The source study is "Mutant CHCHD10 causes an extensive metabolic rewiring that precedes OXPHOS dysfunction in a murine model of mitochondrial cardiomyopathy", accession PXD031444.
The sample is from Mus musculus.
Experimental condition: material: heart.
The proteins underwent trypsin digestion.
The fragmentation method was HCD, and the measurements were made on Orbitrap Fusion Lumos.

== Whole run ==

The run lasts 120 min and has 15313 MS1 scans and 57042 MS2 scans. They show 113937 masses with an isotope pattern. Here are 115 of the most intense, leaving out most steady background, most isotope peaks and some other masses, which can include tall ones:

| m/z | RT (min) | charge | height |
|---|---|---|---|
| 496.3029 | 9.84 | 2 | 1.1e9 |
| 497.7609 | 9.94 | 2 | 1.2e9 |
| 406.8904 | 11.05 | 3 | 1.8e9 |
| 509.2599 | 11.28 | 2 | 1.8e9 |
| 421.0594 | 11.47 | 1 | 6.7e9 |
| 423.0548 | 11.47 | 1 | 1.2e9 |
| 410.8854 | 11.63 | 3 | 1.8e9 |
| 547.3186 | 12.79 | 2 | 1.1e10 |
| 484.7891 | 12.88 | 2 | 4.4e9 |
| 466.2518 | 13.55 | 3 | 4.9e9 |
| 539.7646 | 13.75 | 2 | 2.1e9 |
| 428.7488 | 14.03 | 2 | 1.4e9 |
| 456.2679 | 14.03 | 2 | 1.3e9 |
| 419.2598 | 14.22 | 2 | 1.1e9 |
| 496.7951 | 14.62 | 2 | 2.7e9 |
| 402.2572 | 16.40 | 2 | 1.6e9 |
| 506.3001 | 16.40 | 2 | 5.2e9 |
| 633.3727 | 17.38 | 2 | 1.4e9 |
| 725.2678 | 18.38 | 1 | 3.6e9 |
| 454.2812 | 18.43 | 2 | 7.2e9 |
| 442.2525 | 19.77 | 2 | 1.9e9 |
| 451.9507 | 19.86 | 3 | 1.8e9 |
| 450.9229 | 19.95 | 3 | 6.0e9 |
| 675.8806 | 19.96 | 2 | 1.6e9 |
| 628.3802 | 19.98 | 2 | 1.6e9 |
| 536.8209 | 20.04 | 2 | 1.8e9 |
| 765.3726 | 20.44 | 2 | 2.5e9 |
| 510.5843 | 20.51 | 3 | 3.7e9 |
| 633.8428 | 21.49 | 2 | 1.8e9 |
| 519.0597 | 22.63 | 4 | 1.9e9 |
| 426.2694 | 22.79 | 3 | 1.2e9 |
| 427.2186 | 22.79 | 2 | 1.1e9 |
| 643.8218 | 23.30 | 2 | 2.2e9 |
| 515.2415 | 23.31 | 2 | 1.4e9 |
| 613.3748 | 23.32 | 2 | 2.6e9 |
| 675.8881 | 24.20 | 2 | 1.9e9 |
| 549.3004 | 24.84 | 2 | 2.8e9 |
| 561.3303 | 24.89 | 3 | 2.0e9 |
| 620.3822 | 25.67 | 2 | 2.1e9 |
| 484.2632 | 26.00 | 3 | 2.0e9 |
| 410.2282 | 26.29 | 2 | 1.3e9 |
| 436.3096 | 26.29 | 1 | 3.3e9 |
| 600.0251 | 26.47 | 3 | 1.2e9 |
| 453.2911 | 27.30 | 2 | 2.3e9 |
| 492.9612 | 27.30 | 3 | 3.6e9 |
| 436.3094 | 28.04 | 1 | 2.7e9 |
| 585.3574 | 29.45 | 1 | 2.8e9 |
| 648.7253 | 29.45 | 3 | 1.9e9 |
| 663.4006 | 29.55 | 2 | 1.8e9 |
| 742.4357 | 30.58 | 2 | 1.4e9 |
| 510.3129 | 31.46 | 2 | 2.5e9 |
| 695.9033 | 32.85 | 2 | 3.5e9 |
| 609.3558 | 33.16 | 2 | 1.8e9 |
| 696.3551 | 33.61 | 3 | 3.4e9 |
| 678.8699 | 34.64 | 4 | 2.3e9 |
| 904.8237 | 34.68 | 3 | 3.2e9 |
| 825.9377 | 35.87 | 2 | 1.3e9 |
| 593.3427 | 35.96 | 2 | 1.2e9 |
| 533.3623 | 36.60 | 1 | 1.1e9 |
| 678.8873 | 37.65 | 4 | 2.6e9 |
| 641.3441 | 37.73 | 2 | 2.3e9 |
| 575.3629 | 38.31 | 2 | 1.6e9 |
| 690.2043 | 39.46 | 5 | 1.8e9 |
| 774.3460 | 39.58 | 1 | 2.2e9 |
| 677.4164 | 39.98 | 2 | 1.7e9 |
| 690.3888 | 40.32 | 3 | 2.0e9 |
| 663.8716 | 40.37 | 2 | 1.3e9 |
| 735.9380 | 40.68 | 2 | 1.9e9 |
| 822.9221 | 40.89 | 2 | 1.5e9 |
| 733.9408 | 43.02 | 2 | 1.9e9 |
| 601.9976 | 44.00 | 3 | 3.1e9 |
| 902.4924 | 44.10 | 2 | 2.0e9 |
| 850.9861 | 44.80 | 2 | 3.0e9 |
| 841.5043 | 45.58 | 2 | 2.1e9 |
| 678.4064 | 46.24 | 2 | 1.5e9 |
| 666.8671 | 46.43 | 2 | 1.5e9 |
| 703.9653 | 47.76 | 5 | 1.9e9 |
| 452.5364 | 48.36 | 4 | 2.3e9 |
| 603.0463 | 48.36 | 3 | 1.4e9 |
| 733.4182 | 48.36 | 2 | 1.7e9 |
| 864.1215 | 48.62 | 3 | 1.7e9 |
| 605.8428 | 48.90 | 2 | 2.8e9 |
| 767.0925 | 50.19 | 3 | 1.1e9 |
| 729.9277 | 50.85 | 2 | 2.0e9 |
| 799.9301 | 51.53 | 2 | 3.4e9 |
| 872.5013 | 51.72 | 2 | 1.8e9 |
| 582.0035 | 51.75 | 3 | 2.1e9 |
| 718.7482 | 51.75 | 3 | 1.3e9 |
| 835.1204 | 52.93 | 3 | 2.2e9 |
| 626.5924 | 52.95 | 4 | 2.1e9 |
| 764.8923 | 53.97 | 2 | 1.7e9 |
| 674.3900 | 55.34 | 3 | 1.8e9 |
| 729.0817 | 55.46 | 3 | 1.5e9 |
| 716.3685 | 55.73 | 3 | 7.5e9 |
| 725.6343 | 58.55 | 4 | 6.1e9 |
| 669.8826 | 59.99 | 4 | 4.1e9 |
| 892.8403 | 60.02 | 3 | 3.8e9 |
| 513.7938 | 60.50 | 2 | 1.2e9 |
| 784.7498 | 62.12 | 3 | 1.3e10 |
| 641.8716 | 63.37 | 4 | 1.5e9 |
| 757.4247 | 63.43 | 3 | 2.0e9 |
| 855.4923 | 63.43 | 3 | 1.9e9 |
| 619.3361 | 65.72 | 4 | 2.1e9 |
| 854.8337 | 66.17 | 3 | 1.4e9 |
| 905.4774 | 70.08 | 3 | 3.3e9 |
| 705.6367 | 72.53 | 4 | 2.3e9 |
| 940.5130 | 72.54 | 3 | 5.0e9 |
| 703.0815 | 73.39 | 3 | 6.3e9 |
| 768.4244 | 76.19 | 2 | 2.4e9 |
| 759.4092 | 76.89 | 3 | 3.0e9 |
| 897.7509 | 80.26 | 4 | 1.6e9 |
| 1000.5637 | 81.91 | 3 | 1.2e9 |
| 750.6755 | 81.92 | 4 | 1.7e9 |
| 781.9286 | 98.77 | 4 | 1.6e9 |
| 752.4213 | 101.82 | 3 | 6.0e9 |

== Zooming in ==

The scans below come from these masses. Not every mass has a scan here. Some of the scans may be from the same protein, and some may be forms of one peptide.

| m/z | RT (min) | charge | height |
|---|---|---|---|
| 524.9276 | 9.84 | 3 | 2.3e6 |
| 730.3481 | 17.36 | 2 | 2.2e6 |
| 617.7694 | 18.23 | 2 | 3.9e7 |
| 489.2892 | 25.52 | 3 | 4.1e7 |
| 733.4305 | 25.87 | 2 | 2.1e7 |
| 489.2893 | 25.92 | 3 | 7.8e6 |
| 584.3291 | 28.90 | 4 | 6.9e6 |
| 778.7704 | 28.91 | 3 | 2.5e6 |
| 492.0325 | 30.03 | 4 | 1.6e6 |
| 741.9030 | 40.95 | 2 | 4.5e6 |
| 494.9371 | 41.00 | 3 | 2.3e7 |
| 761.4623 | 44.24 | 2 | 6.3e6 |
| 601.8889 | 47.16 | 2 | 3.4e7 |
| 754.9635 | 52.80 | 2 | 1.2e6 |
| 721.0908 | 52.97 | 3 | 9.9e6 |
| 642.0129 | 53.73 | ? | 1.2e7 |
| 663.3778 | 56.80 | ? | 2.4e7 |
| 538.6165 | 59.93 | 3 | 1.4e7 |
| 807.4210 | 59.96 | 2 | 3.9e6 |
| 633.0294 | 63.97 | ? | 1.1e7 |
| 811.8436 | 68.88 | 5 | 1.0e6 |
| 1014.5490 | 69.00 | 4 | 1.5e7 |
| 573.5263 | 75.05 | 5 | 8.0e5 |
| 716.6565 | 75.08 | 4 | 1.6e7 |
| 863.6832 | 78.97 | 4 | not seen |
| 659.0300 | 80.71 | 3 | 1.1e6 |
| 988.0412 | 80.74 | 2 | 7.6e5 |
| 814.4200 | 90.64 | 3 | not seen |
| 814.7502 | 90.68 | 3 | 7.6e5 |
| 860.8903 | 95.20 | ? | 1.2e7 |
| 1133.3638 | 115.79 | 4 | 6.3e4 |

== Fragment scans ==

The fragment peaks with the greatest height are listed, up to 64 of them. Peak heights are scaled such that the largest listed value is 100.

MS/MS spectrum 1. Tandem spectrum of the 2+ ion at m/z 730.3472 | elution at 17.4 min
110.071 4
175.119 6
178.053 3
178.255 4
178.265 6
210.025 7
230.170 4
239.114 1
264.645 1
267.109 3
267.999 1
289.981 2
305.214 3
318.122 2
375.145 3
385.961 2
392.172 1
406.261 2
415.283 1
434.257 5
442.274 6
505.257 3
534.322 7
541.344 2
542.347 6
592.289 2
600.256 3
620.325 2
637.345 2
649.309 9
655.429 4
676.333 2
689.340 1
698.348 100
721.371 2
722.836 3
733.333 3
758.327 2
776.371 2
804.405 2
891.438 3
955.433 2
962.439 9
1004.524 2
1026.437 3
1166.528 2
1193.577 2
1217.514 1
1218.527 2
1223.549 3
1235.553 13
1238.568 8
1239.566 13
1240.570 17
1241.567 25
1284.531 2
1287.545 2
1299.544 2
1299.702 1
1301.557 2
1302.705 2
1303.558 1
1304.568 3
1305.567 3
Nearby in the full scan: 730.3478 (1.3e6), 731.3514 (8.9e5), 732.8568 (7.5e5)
Labelled peaks:
175.119: y1
392.172: y3
505.257: y4
592.289: y5
1026.437: y9
434.257: b1
620.325: b3
721.371: b4
955.433: b6
318.122: y2-17
375.145: y3-17
776.371: y7-64
962.439: y9-64
804.405: b5-64
891.438: b6-64
1004.524: b7-64
406.261: a1
698.348: precursor-64(2+)
305.214: cleaved tag
Possible identities:
1. [TMTpro]-EGETM[Oxidation]SLGC[Carbamidomethyl]R (good)
Protein: Myomesin-1 (Myom1, Q62234)

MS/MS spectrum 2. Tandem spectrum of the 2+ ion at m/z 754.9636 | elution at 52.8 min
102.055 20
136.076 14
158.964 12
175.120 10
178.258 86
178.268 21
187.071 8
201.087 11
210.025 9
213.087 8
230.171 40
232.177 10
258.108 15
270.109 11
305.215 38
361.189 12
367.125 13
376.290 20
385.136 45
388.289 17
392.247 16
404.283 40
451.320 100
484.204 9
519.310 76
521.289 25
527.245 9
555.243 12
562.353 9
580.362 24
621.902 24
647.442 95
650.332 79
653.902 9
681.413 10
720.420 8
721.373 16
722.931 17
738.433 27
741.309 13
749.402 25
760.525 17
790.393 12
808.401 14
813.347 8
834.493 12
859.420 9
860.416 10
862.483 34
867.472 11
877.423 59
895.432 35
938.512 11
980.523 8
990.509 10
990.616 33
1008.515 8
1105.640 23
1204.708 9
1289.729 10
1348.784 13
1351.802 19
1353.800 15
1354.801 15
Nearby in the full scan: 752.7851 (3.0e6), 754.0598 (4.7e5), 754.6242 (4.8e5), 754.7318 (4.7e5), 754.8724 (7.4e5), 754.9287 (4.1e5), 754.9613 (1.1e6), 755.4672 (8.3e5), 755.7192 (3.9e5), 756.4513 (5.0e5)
Labelled peaks:
451.320: y1
647.442: y3
760.525: y4
990.616: y6
1105.640: y7
404.283: b1
519.310: b2
749.402: b4
862.483: b5
376.290: a1
834.493: a5
102.055: Imm-E
305.215: cleaved tag
Possible identities:
1. [TMTpro]-VN[Deamidated]TELPVK[TMTpro] (firm)
Protein: Myomesin-1 (Myom1, Q62234)

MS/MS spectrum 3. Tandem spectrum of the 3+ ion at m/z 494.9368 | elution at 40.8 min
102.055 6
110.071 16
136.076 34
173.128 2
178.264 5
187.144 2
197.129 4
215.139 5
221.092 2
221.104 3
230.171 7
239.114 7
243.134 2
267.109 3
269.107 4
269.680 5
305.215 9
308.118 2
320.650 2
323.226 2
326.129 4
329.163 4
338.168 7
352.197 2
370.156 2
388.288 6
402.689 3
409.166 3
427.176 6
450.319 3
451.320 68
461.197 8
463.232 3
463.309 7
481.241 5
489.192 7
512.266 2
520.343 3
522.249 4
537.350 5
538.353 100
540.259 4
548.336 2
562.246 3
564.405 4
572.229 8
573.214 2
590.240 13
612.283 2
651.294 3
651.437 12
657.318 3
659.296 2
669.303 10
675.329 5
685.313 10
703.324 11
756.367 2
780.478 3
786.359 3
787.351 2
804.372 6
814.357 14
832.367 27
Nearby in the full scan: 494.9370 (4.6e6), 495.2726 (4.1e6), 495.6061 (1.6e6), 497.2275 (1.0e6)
Labelled peaks:
451.320: y1
538.353: y2
269.680: y2(2+)
651.437: y3
780.478: y4
221.092: b2
489.192: b4
590.240: b5
703.324: b6
832.367: b7
520.343: y2-18
572.229: b5-18
685.313: b6-18
814.357: b7-18
461.197: a4
562.246: a5
675.329: a6
804.372: a7
187.144: internal-TL-28
197.129: internal-TL-18
215.139: internal-TL
221.104: internal-HT-18
239.114: internal-HT
243.134: internal-LE
269.107: internal-MH
326.129: internal-GMH
352.197: internal-HTL
370.156: internal-MHT
427.176: internal-GMHT
481.241: internal-HTLE
102.055: Imm-E
110.071: Imm-H
136.076: Imm-Y
305.215: cleaved tag
Possible identities:
1. YGMHTLEISK[TMTpro] (firm)
Protein: Myomesin-1 (Myom1, Q62234)

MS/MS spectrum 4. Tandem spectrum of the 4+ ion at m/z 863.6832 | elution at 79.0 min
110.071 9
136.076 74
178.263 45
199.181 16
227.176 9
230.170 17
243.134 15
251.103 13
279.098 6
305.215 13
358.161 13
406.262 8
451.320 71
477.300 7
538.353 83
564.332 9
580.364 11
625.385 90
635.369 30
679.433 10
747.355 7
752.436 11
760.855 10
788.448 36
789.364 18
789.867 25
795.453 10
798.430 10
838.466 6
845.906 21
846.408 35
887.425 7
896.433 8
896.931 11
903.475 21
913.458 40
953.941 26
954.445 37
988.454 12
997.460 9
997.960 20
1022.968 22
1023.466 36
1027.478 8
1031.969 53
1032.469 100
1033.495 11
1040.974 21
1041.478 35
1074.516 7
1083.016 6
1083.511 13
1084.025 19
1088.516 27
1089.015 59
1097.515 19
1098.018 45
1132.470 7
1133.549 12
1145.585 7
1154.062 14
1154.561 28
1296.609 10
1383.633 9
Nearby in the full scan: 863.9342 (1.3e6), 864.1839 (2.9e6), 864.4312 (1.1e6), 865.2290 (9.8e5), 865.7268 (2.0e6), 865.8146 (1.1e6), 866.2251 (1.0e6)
Labelled peaks:
451.320: y1
538.353: y2
625.385: y3
788.448: y4
903.475: y5
406.262: b1
477.300: b2
564.332: b3
635.369: b4
798.430: b5
913.458: b6
1133.549: b8
1296.609: b9
1383.633: b10
760.855: b11(2+)
789.364: b12(2+)
845.906: b13(2+)
896.433: b14(2+)
953.941: b15(2+)
997.460: b16(2+)
1040.974: b17(2+)
1097.515: b18(2+)
1154.062: b19(2+)
887.425: b14-18(2+)
988.454: b16-18(2+)
1031.969: b17-18(2+)
1088.516: b18-18(2+)
199.181: internal-LL-28
227.176: internal-LL
243.134: internal-LE
251.103: internal-YS
279.098: internal-YD
358.161: internal-LED
110.071: Imm-H
136.076: Imm-Y
305.215: cleaved tag
789.867: b12(2+) iso1
846.408: b13(2+) iso1
896.931: b14(2+) iso1
954.445: b15(2+) iso1
997.960: b16(2+) iso1
1032.469: b17-18(2+) iso1
1041.478: b17(2+) iso1
1089.015: b18-18(2+) iso1
1098.018: b18(2+) iso1
1154.561: b19(2+) iso1
Possible identities:
1. [TMTpro]-TASAYDYGYSHGLTDSSLLLEDYSSK[TMTpro] (firm)
Protein: Myomesin-1 (Myom1, Q62234)

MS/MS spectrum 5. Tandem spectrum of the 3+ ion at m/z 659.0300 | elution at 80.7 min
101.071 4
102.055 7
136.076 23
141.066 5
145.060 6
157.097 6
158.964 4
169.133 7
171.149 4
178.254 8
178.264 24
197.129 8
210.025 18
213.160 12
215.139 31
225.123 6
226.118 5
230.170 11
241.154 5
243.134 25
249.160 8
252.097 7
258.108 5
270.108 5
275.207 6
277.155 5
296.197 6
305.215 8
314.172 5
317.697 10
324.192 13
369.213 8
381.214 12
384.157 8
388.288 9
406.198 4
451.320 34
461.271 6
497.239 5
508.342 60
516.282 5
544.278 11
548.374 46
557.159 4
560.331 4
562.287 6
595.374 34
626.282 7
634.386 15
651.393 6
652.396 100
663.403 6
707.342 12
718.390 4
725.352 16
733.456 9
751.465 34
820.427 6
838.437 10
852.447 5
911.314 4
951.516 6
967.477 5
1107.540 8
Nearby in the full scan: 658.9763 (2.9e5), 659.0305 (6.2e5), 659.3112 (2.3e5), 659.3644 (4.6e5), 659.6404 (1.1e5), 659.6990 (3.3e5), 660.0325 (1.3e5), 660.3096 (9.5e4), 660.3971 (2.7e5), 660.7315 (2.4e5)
Labelled peaks:
451.320: y1
508.342: y2
595.374: y3
652.396: y4
751.465: y5
243.134: b2
562.287: b5
725.352: b6
838.437: b7
967.477: b8
634.386: y4-18
317.697: y4-18(2+)
733.456: y5-18
225.123: b2-18
324.192: b3-18
381.214: b4-18
544.278: b5-18
707.342: b6-18
820.427: b7-18
1107.540: b10-18
102.055: a1
215.139: a2
145.060: internal-GS
157.097: internal-VG
213.160: internal-LV
249.160: internal-YI-28
277.155: internal-YI
314.172: internal-IEA
384.157: internal-GYY
406.198: internal-YIE
497.239: internal-GYYI
136.076: Imm-Y
305.215: cleaved tag
Possible identities:
1. ELVGYYIEASVVGSGK[TMTpro] (firm)
Protein: Myomesin-1 (Myom1, Q62234)

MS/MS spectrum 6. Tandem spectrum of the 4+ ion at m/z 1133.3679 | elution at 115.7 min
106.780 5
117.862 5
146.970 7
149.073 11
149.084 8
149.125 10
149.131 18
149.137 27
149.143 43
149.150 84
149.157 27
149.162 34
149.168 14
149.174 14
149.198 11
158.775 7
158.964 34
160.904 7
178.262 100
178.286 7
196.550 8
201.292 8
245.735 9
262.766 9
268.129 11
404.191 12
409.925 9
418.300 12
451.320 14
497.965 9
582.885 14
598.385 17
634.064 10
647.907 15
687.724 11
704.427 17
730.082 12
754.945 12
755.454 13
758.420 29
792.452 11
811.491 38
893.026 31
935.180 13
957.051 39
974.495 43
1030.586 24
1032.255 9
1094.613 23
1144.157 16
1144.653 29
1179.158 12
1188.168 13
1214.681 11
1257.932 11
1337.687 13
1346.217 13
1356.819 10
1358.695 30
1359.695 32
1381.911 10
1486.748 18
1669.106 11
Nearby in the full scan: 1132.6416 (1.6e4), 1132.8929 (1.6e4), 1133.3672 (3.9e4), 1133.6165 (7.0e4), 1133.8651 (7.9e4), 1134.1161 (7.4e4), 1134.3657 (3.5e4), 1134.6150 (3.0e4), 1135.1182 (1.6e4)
Labelled peaks:
451.320: y1
598.385: y2
758.420: y3
974.495: y5
1358.695: y9
1486.748: y11
418.300: b1
582.885: b5(2+)
704.427: b7(2+)
754.945: b8(2+)
811.491: b9(2+)
893.026: b10(2+)
957.051: b11(2+)
1030.586: b12(2+)
1094.613: b13(2+)
1144.157: b14(2+)
1179.158: b15-17(2+)
1214.681: b16-17(2+)
404.191: internal-QFQ
755.454: b8(2+) iso1
1144.653: b14(2+) iso1
1359.695: y9 iso1
Possible identities:
1. [TMTpro]-ISNLK[TMTpro]ENTLYQFQVSAMNIAGLGAPSTVSEC[Carbamidomethyl]FK[TMTpro] (firm)
Protein: Myomesin-1 (Myom1, Q62234)

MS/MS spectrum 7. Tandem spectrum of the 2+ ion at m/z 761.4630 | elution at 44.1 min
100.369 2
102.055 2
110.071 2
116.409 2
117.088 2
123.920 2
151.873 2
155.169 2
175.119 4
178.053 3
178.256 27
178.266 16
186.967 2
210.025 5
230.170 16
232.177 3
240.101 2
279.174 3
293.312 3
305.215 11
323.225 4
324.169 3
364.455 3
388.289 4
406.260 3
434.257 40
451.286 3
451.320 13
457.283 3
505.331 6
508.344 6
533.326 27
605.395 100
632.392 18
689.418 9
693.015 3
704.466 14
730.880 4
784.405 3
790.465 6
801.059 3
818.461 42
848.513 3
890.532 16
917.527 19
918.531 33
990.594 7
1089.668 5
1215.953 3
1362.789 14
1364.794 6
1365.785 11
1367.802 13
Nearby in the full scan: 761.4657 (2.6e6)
Labelled peaks:
451.320: y1
508.344: y2
605.395: y3
704.466: y4
890.532: y6
434.257: b1
533.326: b2
632.392: b3
689.418: b4
818.461: b5
917.527: b6
406.260: a1
505.331: a2
790.465: a5
102.055: Imm-E
305.215: cleaved tag
Possible identities:
1. [TMTpro]-EVVGEVPGK[TMTpro] (firm)
Protein: Myomesin-1 (Myom1, Q62234)

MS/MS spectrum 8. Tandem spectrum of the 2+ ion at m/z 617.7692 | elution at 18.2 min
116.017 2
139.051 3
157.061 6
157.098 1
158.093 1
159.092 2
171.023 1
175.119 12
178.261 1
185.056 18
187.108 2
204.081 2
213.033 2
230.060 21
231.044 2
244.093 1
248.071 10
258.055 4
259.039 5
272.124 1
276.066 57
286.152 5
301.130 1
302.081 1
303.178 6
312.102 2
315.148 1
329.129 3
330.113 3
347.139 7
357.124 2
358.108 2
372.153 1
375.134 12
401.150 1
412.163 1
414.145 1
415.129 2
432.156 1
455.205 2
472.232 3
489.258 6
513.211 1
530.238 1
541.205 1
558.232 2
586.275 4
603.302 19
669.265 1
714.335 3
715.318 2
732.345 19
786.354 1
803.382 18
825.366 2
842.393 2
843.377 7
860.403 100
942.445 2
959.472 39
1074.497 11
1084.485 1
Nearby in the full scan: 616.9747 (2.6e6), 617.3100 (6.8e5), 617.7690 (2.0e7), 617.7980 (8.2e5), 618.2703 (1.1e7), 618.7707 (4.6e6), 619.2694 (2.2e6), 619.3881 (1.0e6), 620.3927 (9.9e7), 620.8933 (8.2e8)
Labelled peaks:
175.119: y1
303.178: y2
489.258: y3
603.302: y4
732.345: y5
803.382: y6
860.403: y7
959.472: y8
1074.497: y9
276.066: b2
375.134: b3
432.156: b4
158.093: y1-17
286.152: y2-17
472.232: y3-17
586.275: y4-17
714.335: y5-18
715.318: y5-17
786.354: y6-17
842.393: y7-18
843.377: y7-17
942.445: y8-17
258.055: b2-18
357.124: b3-18
414.145: b4-18
248.071: a2
347.139: a3
157.098: internal-VG
244.093: internal-EN
272.124: internal-DVG
301.130: internal-NW
315.148: internal-WQ
372.153: internal-GAEN
558.232: internal-ENWQ
159.092: Imm-W
Possible identities:
1. C[Carbamidomethyl]DVGAENWQR (firm)
Protein: Myomesin-1 (Myom1, Q62234)

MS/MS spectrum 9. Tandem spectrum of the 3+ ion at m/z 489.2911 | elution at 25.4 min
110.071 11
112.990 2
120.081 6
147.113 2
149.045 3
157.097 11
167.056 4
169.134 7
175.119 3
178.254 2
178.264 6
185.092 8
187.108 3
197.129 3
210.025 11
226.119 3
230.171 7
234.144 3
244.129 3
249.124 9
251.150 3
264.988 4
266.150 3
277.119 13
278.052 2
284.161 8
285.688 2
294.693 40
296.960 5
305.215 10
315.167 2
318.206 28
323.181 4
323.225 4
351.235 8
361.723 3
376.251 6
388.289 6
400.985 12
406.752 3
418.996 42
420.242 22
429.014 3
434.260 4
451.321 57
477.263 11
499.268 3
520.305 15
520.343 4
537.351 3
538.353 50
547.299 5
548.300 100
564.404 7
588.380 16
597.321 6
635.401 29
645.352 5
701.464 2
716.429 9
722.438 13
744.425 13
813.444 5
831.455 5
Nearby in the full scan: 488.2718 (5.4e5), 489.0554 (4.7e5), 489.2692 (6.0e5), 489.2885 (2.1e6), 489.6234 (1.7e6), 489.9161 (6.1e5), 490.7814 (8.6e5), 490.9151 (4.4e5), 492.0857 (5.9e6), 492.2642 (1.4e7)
Labelled peaks:
451.321: y1
538.353: y2
635.401: y3
318.206: y3(2+)
722.438: y4
361.723: y4(2+)
420.242: b1
477.263: b2
548.300: b3
645.352: b4
744.425: b5
831.455: b6
520.343: y2-18
813.444: b6-18
520.305: a3
716.429: a5
157.097: internal-SP-28
169.134: internal-PV-28
185.092: internal-SP
187.108: internal-VS
197.129: internal-PV
226.119: internal-GAP
266.150: internal-PVS-18
284.161: internal-PVS
305.215: cleaved tag
Possible identities:
1. [TMTpro]-N[Deamidated]GAPVSPSK[TMTpro] (firm)
Protein: Myomesin-1 (Myom1, Q62234)

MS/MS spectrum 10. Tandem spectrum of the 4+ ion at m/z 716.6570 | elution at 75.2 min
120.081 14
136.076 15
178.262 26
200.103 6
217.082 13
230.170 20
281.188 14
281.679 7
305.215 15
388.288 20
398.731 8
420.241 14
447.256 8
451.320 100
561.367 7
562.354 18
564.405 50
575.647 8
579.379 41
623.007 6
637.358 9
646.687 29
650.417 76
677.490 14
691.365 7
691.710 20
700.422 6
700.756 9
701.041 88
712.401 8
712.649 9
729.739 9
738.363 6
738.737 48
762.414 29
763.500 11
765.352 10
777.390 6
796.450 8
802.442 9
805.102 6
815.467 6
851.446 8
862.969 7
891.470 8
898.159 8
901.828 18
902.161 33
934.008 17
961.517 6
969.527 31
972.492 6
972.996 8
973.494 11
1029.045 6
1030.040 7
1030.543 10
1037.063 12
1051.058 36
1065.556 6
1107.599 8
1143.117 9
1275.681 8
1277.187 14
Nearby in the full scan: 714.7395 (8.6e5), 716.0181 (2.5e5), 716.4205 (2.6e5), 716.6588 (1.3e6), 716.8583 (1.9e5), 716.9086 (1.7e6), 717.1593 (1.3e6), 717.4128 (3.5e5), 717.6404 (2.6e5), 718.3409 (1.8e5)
Labelled peaks:
451.320: y1
579.379: y2
650.417: y3
763.500: y4
700.422: y13(3+)
815.467: y16(3+)
420.241: b1
862.969: b9(2+)
575.647: b9(3+)
934.008: b11(2+)
623.007: b11(3+)
969.527: b12(2+)
646.687: b12(3+)
1051.058: b13(2+)
701.041: b13(3+)
1107.599: b14(2+)
738.737: b14(3+)
1143.117: b15(2+)
762.414: b15(3+)
805.102: b16(3+)
561.367: y2-18
562.354: y2-17
281.679: y2-17(2+)
712.401: precursor-17(4+)
200.103: internal-AQ
217.082: internal-SE
136.076: Imm-Y
305.215: cleaved tag
700.756: y13(3+) iso1
712.649: precursor-17(4+) iso1
Possible identities:
1. [TMTpro]-DSEEERIK[TMTpro]EAAAYIAQK[TMTpro] (firm)
Protein: Myomesin-1 (Myom1, Q62234)

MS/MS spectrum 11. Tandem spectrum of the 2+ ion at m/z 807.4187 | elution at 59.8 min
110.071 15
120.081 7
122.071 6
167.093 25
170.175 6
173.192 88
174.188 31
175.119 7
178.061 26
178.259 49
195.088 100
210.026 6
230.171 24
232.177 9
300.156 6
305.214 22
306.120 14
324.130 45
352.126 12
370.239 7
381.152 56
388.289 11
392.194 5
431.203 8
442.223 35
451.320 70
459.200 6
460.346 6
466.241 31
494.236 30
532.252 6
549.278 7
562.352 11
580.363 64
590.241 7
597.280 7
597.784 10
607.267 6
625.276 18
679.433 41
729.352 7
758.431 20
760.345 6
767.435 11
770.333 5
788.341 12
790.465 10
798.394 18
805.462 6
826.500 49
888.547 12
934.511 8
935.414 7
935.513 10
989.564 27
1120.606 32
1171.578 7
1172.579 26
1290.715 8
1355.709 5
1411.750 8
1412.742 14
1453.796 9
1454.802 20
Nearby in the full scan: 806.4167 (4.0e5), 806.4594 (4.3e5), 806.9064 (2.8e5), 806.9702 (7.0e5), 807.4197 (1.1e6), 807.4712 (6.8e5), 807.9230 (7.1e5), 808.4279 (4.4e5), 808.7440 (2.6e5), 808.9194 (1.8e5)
Labelled peaks:
451.320: y1
580.363: y2
679.433: y3
826.500: y4
989.564: y5
1120.606: y6
1290.715: y8
195.088: b2
324.130: b3
381.152: b4
494.236: b5
625.276: b6
788.341: b7
935.414: b8
562.352: y2-18
306.120: b3-18
607.267: b6-18
770.333: b7-18
459.200: b8-18(2+)
167.093: a2
466.241: a5
597.280: a6
760.345: a7
300.156: internal-EGI
110.071: Imm-H
120.081: Imm-F
305.214: cleaved tag
Possible identities:
1. GHEGIMYFVEK[TMTpro] (firm)
Protein: Myomesin-1 (Myom1, Q62234)

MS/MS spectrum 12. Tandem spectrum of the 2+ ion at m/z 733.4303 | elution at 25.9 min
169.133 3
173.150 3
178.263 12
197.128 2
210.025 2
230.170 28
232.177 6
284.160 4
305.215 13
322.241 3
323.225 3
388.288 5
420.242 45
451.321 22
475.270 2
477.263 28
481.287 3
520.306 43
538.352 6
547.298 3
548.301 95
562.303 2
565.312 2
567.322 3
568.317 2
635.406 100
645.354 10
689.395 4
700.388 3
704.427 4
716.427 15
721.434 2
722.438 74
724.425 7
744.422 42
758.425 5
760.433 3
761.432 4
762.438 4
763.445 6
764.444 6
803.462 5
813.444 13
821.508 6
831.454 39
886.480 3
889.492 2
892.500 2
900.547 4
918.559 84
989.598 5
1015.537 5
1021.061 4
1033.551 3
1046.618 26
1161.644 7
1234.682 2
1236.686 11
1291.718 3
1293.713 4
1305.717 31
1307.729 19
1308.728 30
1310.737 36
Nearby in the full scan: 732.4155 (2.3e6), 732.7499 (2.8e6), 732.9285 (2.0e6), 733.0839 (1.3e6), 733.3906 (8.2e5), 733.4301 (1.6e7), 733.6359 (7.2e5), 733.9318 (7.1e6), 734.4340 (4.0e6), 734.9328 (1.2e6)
The same neutral mass as scan 9, in a different charge state. The peaks in common include scan 9's b3, b4, b5, b6, y1, y2, y3 and y4.
Labelled peaks:
451.321: y1
538.352: y2
635.406: y3
722.438: y4
821.508: y5
918.559: y6
989.598: y7
1046.618: y8
420.242: b1
477.263: b2
548.301: b3
645.354: b4
744.422: b5
831.454: b6
1015.537: b8
704.427: y4-18
900.547: y6-18
813.444: b6-18
520.306: a3
716.427: a5
803.462: a6
724.425: precursor-18(2+)
169.133: internal-PV-28
197.128: internal-PV
284.160: internal-PVS
305.215: cleaved tag
Possible identities:
1. [TMTpro]-N[Deamidated]GAPVSPSK[TMTpro] (firm)
Protein: Myomesin-1 (Myom1, Q62234)

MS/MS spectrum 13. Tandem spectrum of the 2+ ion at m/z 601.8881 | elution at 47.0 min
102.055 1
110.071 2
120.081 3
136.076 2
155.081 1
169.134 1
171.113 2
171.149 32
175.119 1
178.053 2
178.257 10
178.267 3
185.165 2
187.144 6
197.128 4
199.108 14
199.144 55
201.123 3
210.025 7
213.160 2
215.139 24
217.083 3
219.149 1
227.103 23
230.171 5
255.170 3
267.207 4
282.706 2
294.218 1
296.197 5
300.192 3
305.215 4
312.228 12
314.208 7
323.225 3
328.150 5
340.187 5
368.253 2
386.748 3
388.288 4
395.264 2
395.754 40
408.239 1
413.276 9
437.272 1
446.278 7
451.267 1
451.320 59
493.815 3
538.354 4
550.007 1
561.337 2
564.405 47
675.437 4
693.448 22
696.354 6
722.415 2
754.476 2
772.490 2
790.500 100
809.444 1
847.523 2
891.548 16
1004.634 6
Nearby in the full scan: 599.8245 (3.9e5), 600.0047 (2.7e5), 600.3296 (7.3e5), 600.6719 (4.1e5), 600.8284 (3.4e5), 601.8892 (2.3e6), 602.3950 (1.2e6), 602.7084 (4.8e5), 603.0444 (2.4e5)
Labelled peaks:
451.320: y1
564.405: y2
693.448: y3
790.500: y4
395.754: y4(2+)
891.548: y5
446.278: y5(2+)
1004.634: y6
199.144: b2
312.228: b3
413.276: b4
675.437: y3-18
772.490: y4-18
386.748: y4-18(2+)
437.272: y5-18(2+)
493.815: y6-18(2+)
294.218: b3-18
395.264: b4-18
171.149: a2
171.113: internal-TP-28
185.165: internal-VI-28
187.144: internal-IT-28
197.128: internal-IT-18
199.108: internal-TP
213.160: internal-VI
215.139: internal-IT
227.103: internal-PE
296.197: internal-VIT-18
314.208: internal-VIT
328.150: internal-TPE
340.187: internal-PEI
102.055: Imm-E
305.215: cleaved tag
Possible identities:
1. VVITPEIK[TMTpro] (firm)
Protein: Myomesin-1 (Myom1, Q62234)

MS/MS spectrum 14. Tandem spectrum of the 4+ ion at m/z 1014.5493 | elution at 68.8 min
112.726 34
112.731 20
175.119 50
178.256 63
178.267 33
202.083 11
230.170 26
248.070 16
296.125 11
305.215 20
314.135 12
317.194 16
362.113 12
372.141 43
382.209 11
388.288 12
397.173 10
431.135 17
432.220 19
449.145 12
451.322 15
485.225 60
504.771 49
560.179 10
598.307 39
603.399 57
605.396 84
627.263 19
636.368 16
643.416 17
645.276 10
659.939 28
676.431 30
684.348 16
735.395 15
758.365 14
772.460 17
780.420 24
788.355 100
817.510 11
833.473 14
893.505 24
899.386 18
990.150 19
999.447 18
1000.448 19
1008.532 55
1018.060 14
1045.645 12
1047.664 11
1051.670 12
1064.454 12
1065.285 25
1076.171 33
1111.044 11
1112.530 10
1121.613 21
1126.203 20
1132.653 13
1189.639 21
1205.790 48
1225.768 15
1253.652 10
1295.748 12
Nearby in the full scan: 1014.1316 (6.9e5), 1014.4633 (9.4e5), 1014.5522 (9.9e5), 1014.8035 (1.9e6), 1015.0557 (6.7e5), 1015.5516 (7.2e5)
Labelled peaks:
451.322: y1
605.396: y3
676.431: y4
1205.790: y6
603.399: y6(2+)
659.939: y7(2+)
990.150: y10(2+)
1047.664: y11(2+)
1076.171: y12(2+)
1225.768: y15(2+)
817.510: y15(3+)
1065.285: y22(3+)
248.070: b2
362.113: b3
449.145: b4
431.135: b4-18
560.179: b6-17
296.125: internal-EPS-18
314.135: internal-EPS
645.276: internal-PSETTE
305.215: cleaved tag
Possible identities:
1. C[Carbamidomethyl]SNSAGVGEPSETTEVTVVGDK[TMTpro]LDIPK[TMTpro]APGK[TMTpro] (good)
Protein: Myomesin-1 (Myom1, Q62234)

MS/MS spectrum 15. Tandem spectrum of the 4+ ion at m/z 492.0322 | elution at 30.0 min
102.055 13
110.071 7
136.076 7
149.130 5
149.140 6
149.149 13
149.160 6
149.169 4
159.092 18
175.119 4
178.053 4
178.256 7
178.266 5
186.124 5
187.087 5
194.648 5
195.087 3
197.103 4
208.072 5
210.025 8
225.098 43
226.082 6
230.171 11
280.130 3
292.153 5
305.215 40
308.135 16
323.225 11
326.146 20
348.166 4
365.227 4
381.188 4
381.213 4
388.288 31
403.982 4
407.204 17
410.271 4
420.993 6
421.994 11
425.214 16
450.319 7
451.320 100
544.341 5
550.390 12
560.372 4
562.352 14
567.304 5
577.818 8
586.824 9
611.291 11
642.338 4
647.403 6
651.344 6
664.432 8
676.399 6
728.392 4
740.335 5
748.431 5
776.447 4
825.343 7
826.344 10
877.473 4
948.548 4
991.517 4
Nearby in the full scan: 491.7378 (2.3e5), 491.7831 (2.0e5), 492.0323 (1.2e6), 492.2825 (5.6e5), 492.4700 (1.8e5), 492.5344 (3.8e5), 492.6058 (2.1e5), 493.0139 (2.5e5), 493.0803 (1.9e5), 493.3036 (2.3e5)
Labelled peaks:
451.320: y1
550.390: y2
664.432: y3
225.098: b2
326.146: b3
425.214: b4
611.291: b5
740.335: b6
586.824: b7(2+)
651.344: b8(2+)
647.403: y3-17
776.447: y4-17
308.135: b3-18
407.204: b4-18
577.818: b7-18(2+)
642.338: b8-18(2+)
197.103: a2
544.341: internal-EK[TMTpro]-18
562.352: internal-EK[TMTpro]
676.399: internal-K[TMTpro]EN
748.431: internal-WEK[TMTpro]
877.473: internal-WEK[TMTpro]E
102.055: Imm-E
110.071: Imm-H
159.092: Imm-W
305.215: cleaved tag
Possible identities:
1. SHTVWEK[TMTpro]ENVK[TMTpro] (firm)
Protein: Myomesin-1 (Myom1, Q62234)

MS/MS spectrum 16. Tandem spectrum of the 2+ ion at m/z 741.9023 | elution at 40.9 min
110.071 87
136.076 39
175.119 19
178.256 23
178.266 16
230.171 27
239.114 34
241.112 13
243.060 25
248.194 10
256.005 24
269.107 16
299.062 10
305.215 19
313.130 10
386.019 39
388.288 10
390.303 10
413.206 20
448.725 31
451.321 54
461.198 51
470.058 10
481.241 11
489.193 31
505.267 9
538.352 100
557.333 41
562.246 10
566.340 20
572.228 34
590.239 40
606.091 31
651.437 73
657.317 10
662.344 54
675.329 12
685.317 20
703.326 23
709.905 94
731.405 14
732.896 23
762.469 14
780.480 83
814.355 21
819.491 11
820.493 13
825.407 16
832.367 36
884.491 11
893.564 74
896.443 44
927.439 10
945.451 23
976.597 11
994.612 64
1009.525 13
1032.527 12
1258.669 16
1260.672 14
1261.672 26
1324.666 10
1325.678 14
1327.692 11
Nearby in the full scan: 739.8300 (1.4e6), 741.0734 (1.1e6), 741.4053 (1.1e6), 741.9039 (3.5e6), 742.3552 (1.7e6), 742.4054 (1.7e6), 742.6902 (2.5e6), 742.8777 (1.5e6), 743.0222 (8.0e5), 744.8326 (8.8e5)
Same neutral mass as scan 3, in a different charge state and at about the same time. The peaks in common include scan 3's b4, b5, b6, b7, y1, y2, y3 and y4.
Labelled peaks:
451.321: y1
538.352: y2
651.437: y3
780.480: y4
893.564: y5
994.612: y6
566.340: y7(2+)
489.193: b4
590.239: b5
703.326: b6
832.367: b7
945.451: b8
762.469: y4-18
976.597: y6-18
557.333: y7-18(2+)
572.228: b5-18
685.317: b6-18
814.355: b7-18
927.439: b8-18
461.198: a4
562.246: a5
675.329: a6
732.896: precursor-18(2+)
239.114: internal-HT
241.112: internal-MH-28
269.107: internal-MH
481.241: internal-HTLE
110.071: Imm-H
136.076: Imm-Y
305.215: cleaved tag
Possible identities:
1. YGMHTLEISK[TMTpro] (firm)
Protein: Myomesin-1 (Myom1, Q62234)

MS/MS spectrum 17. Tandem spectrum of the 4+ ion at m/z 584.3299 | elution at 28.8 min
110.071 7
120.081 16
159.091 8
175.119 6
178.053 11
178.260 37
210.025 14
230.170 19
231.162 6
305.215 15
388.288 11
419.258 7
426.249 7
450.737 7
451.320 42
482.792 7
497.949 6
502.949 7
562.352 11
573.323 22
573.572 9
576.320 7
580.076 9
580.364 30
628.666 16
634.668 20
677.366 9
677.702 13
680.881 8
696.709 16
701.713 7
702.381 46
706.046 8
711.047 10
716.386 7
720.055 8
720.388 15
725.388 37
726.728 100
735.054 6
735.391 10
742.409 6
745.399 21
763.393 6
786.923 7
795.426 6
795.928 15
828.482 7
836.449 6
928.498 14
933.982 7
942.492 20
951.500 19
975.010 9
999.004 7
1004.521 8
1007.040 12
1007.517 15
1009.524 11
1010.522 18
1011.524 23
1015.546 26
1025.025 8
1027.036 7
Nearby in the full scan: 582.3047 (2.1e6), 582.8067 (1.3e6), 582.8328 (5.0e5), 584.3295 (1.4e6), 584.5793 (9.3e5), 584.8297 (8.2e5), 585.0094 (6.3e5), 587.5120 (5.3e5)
Labelled peaks:
451.320: y1
580.364: y2
828.482: y4
742.409: y9(2+)
836.449: y11(2+)
231.162: b1(2+)
426.249: b5(2+)
482.792: b6(2+)
502.949: b10(3+)
942.492: b13(2+)
628.666: b13(3+)
562.352: y2-18
928.498: y13-18(2+)
680.881: b9-17(2+)
745.399: b10-17(2+)
795.426: b11-18(2+)
795.928: b11-17(2+)
933.982: b13-17(2+)
580.076: precursor-17(4+)
120.081: Imm-F
305.215: cleaved tag
Possible identities:
1. [TMTpro]-RTTSTLQREETFEK[TMTpro] (firm)
Protein: Myomesin-1 (Myom1, Q62234)

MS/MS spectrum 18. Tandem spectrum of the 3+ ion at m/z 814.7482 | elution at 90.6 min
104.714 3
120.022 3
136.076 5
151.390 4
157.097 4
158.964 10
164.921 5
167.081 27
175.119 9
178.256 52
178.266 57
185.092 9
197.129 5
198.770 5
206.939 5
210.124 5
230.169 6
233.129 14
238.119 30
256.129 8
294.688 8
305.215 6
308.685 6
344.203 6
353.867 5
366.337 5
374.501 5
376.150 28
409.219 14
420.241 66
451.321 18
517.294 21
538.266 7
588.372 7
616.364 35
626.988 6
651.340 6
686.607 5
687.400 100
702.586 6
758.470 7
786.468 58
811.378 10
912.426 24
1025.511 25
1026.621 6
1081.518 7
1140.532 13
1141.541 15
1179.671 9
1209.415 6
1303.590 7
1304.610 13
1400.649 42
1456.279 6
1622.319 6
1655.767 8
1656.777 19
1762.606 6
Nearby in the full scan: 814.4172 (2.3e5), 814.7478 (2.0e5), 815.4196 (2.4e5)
Labelled peaks:
175.119: y1
409.219: y3
538.266: y4
651.340: y5
811.378: y6
912.426: y7
1025.511: y8
1140.532: y9
1303.590: y10
1400.649: y11
1655.767: y14
420.241: b1
517.294: b2
616.364: b3
687.400: b4
786.468: b5
588.372: a3
758.470: a5
157.097: internal-PS-28
167.081: internal-PS-18
185.092: internal-PS
197.129: internal-PV
238.119: internal-PSA-18
256.129: internal-PSA
376.150: internal-PYD
136.076: Imm-Y
305.215: cleaved tag
1141.541: y9 iso1
1656.777: y14 iso1
Possible identities:
1. [TMTpro]-DPVAVPSAPYDITC[Carbamidomethyl]LESFR as its M+1 isotope (good)
Protein: Myomesin-1 (Myom1, Q62234)

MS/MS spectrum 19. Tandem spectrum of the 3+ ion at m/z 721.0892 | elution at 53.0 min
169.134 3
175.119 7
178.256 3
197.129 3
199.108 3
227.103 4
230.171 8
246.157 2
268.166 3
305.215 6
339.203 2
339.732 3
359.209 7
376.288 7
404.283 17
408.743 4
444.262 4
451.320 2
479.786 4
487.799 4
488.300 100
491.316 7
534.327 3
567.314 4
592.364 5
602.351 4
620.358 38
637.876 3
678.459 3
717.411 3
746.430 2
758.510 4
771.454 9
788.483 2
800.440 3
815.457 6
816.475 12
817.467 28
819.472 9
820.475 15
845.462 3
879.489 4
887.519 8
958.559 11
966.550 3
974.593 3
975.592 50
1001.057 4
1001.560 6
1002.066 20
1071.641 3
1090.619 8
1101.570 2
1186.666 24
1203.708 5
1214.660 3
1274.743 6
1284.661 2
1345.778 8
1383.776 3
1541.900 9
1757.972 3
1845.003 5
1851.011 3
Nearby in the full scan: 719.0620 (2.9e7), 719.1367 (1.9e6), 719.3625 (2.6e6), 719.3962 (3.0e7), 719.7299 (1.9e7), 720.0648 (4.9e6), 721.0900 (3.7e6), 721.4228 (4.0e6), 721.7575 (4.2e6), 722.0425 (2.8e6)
Labelled peaks:
175.119: y1
246.157: y2
678.459: y3
339.732: y3(2+)
975.592: y6
488.300: y6(2+)
1090.619: y7
1203.708: y8
602.351: y8(2+)
1274.743: y9
637.876: y9(2+)
1345.778: y10
1541.900: y12
771.454: y12(2+)
1757.972: y14
879.489: y14(2+)
404.283: b1
491.316: b2
620.358: b3
717.411: b4
816.475: b5
887.519: b6
958.559: b7
1071.641: b8
1186.666: b9
479.786: y6-17(2+)
376.288: a1
592.364: a3
788.483: a5
169.134: internal-PV-28
197.129: internal-PV
199.108: internal-EP-28
227.103: internal-EP
268.166: internal-PVA
339.203: internal-PVAA
567.314: internal-PVAALD
305.215: cleaved tag
Possible identities:
1. [TMTpro]-VSEPVAALDPAEK[TMTpro]AR (firm)
Protein: Myomesin-1 (Myom1, Q62234)

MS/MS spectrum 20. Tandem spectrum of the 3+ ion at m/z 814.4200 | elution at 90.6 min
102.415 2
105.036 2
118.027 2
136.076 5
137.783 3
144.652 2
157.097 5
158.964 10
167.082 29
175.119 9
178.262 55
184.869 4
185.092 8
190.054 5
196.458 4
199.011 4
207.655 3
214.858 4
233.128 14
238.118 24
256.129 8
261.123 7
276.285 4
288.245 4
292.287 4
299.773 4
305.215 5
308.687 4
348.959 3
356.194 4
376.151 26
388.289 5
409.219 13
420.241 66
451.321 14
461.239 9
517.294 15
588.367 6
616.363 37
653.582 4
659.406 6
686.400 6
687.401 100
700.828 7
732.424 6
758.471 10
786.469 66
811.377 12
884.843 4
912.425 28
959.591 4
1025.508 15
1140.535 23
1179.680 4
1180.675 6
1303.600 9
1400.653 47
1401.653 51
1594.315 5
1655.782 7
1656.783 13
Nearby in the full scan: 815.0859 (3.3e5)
Labelled peaks:
175.119: y1
409.219: y3
811.377: y6
912.425: y7
1025.508: y8
1140.535: y9
1303.600: y10
1400.653: y11
700.828: y11(2+)
1655.782: y14
420.241: b1
517.294: b2
616.363: b3
687.401: b4
786.469: b5
261.123: y4-17(2+)
588.367: a3
659.406: a4
758.471: a5
157.097: internal-PS-28
167.082: internal-PS-18
185.092: internal-PS
238.118: internal-PSA-18
256.129: internal-PSA
376.151: internal-PYD
136.076: Imm-Y
305.215: cleaved tag
1401.653: y11 iso1
1656.783: y14 iso1
Possible identities:
1. [TMTpro]-DPVAVPSAPYDITC[Carbamidomethyl]LESFR (firm)
Protein: Myomesin-1 (Myom1, Q62234)

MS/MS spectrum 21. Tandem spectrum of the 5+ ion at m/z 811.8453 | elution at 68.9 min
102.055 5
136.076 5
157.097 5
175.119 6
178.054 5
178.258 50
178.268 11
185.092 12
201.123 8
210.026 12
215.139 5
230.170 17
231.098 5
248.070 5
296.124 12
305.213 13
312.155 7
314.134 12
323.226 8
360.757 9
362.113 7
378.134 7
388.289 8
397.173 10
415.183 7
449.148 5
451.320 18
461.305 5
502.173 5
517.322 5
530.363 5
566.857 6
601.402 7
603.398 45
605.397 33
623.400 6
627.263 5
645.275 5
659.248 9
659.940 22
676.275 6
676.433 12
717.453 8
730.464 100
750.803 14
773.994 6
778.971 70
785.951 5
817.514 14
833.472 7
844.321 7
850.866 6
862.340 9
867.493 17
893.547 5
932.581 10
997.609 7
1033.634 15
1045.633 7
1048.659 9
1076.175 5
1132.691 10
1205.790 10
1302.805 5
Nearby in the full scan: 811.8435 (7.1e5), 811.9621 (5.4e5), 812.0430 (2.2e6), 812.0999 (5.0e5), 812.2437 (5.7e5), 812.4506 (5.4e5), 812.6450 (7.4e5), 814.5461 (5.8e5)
The same neutral mass as scan 14, at another charge and at about the same time. The peaks in common include that scan's y1, y3, y4, y6, y6(2+), y7(2+), y12(2+) and y15(3+).
Labelled peaks:
451.320: y1
605.397: y3
676.433: y4
1205.790: y6
603.398: y6(2+)
659.940: y7(2+)
717.453: y8(2+)
773.994: y9(2+)
1076.175: y12(2+)
750.803: y13(3+)
817.514: y15(3+)
893.547: y17(3+)
248.070: b2
362.113: b3
449.148: b4
676.275: b7
862.340: b9
502.173: b5-18
659.248: b7-17
844.321: b9-18
296.124: internal-EPS-18
314.134: internal-EPS
415.183: internal-PSET
601.402: internal-PK[TMTpro]A
645.275: internal-PSETTE
102.055: Imm-E
305.213: cleaved tag
Possible identities:
1. C[Carbamidomethyl]SNSAGVGEPSETTEVTVVGDK[TMTpro]LDIPK[TMTpro]APGK[TMTpro] (firm)
Protein: Myomesin-1 (Myom1, Q62234)

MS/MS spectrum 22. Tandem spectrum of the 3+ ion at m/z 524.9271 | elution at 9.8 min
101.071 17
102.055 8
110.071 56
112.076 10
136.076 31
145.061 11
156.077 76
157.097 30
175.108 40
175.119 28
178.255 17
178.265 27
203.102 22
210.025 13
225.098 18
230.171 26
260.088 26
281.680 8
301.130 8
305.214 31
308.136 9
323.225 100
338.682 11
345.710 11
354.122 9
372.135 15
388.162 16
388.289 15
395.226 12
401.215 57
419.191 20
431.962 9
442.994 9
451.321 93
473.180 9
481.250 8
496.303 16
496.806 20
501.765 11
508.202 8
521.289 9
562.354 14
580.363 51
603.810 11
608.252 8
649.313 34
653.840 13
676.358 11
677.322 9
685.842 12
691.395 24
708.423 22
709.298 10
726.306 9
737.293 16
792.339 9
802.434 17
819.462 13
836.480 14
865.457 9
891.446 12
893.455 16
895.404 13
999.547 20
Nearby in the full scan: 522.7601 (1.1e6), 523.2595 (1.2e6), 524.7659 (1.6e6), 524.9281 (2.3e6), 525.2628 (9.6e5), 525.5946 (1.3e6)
Labelled peaks:
451.321: y1
580.363: y2
708.423: y3
836.480: y4
999.547: y5
685.842: y8(2+)
203.102: b2
737.293: b6
562.354: y2-18
281.680: y2-18(2+)
691.395: y3-17
345.710: y3-18(2+)
819.462: y4-17
603.810: y7-17(2+)
653.840: y8-64(2+)
677.322: y8-17(2+)
175.108: a2
709.298: a6
354.122: internal-M[Oxidation]SH-18
372.135: internal-M[Oxidation]SH
388.162: internal-SHY
473.180: internal-TM[Oxidation]SH
101.071: Imm-Q
102.055: Imm-E
110.071: Imm-H
136.076: Imm-Y
305.214: cleaved tag
Possible identities:
1. TTM[Oxidation]SHYQQEK[TMTpro] (fair)
2. TTMSH[Oxidation]YQQEK[TMTpro] (speculative)
Protein: Myomesin-1 (Myom1, Q62234)

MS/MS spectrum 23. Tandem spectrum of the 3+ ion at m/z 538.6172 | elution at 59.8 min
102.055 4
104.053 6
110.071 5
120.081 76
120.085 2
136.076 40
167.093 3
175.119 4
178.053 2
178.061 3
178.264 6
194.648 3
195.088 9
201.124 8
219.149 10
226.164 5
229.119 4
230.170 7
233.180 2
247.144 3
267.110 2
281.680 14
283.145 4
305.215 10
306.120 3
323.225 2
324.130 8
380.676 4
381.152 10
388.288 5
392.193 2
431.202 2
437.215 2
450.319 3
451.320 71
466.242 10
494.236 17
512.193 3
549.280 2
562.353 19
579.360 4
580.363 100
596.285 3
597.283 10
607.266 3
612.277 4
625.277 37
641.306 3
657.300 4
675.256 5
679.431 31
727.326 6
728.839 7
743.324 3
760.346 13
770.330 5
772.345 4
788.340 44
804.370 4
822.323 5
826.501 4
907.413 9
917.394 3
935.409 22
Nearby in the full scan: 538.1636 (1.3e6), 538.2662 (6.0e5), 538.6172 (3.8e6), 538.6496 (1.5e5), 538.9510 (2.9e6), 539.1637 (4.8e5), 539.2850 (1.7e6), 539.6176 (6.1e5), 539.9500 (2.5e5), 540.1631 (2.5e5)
The same neutral mass as scan 11, in a different charge state and at about the same time. Recurring here: that scan's b5, b6, b7, b8, y1, y2, y3 and y4.
Labelled peaks:
451.320: y1
226.164: y1(2+)
580.363: y2
679.431: y3
826.501: y4
195.088: b2
324.130: b3
381.152: b4
494.236: b5
625.277: b6
788.340: b7
935.409: b8
562.353: y2-18
281.680: y2-18(2+)
306.120: b3-18
607.266: b6-18
770.330: b7-18
917.394: b8-18
167.093: a2
466.242: a5
597.283: a6
760.346: a7
907.413: a8
201.124: internal-VE-28
219.149: internal-FV-28
229.119: internal-VE
247.144: internal-FV
267.110: internal-HE
437.215: internal-HEGI
102.055: Imm-E
104.053: Imm-M
110.071: Imm-H
120.081: Imm-F
136.076: Imm-Y
305.215: cleaved tag
Possible identities:
1. GHEGIMYFVEK[TMTpro] (firm)
Protein: Myomesin-1 (Myom1, Q62234)

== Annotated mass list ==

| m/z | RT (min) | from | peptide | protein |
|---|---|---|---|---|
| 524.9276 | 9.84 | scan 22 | TTM[Oxidation]SHYQQEK[TMTpro] (site uncertain) | Myom1 |
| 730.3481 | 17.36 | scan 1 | [TMTpro]-EGETM[Oxidation]SLGC[Carbamidomethyl]R | Myom1 |
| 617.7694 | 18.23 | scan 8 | C[Carbamidomethyl]DVGAENWQR | Myom1 |
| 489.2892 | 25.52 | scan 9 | [TMTpro]-N[Deamidated]GAPVSPSK[TMTpro] | Myom1 |
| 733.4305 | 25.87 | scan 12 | [TMTpro]-N[Deamidated]GAPVSPSK[TMTpro] | Myom1 |
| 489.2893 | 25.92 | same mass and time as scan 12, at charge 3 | [TMTpro]-N[Deamidated]GAPVSPSK[TMTpro] | Myom1 |
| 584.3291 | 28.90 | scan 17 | [TMTpro]-RTTSTLQREETFEK[TMTpro] | Myom1 |
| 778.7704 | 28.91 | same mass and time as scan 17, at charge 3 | [TMTpro]-RTTSTLQREETFEK[TMTpro] | Myom1 |
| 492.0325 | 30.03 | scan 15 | SHTVWEK[TMTpro]ENVK[TMTpro] | Myom1 |
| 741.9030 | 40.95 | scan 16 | YGMHTLEISK[TMTpro] | Myom1 |
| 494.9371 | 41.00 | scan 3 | YGMHTLEISK[TMTpro] | Myom1 |
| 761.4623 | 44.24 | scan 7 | [TMTpro]-EVVGEVPGK[TMTpro] | Myom1 |
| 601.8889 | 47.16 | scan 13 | VVITPEIK[TMTpro] | Myom1 |
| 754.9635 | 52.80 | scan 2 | [TMTpro]-VN[Deamidated]TELPVK[TMTpro] | Myom1 |
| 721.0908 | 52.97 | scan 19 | [TMTpro]-VSEPVAALDPAEK[TMTpro]AR | Myom1 |
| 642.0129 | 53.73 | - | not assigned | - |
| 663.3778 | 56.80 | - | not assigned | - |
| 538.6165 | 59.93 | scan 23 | GHEGIMYFVEK[TMTpro] | Myom1 |
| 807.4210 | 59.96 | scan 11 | GHEGIMYFVEK[TMTpro] | Myom1 |
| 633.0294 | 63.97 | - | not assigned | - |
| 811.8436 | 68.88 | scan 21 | C[Carbamidomethyl]SNSAGVGEPSETTEVTVVGDK[TMTpro]LDIPK[TMTpro]APGK[TMTpro] | Myom1 |
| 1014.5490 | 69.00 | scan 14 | C[Carbamidomethyl]SNSAGVGEPSETTEVTVVGDK[TMTpro]LDIPK[TMTpro]APGK[TMTpro] | Myom1 |
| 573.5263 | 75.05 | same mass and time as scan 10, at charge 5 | [TMTpro]-DSEEERIK[TMTpro]EAAAYIAQK[TMTpro] | Myom1 |
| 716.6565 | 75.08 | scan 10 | [TMTpro]-DSEEERIK[TMTpro]EAAAYIAQK[TMTpro] | Myom1 |
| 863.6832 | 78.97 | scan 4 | [TMTpro]-TASAYDYGYSHGLTDSSLLLEDYSSK[TMTpro] | Myom1 |
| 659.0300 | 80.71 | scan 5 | ELVGYYIEASVVGSGK[TMTpro] | Myom1 |
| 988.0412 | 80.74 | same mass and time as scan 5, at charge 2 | ELVGYYIEASVVGSGK[TMTpro] | Myom1 |
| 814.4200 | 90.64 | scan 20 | [TMTpro]-DPVAVPSAPYDITC[Carbamidomethyl]LESFR | Myom1 |
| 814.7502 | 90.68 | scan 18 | [TMTpro]-DPVAVPSAPYDITC[Carbamidomethyl]LESFR as its M+1 isotope | Myom1 |
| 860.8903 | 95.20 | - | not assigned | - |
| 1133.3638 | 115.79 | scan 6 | [TMTpro]-ISNLK[TMTpro]ENTLYQFQVSAMNIAGLGAPSTVSEC[Carbamidomethyl]FK[TMTpro] | Myom1 |

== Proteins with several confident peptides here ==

- Scans 1, 2, 3, 4, 5, 6, 7, 8, 9, 10, 11, 12, 13, 14, 15, 16, 17, 18, 19, 20, 21, 22 and 23: 18 peptides of Myomesin-1 (Myom1, Q62234). These scans cover residues 24-33, 97-122, 164-180, 206-219, 266-276, 313-322, 398-415, 426-434, 578-592, 645-673, 694-724, 747-762, 911-929, 956-964 and 980-1012 of its 1667 residues.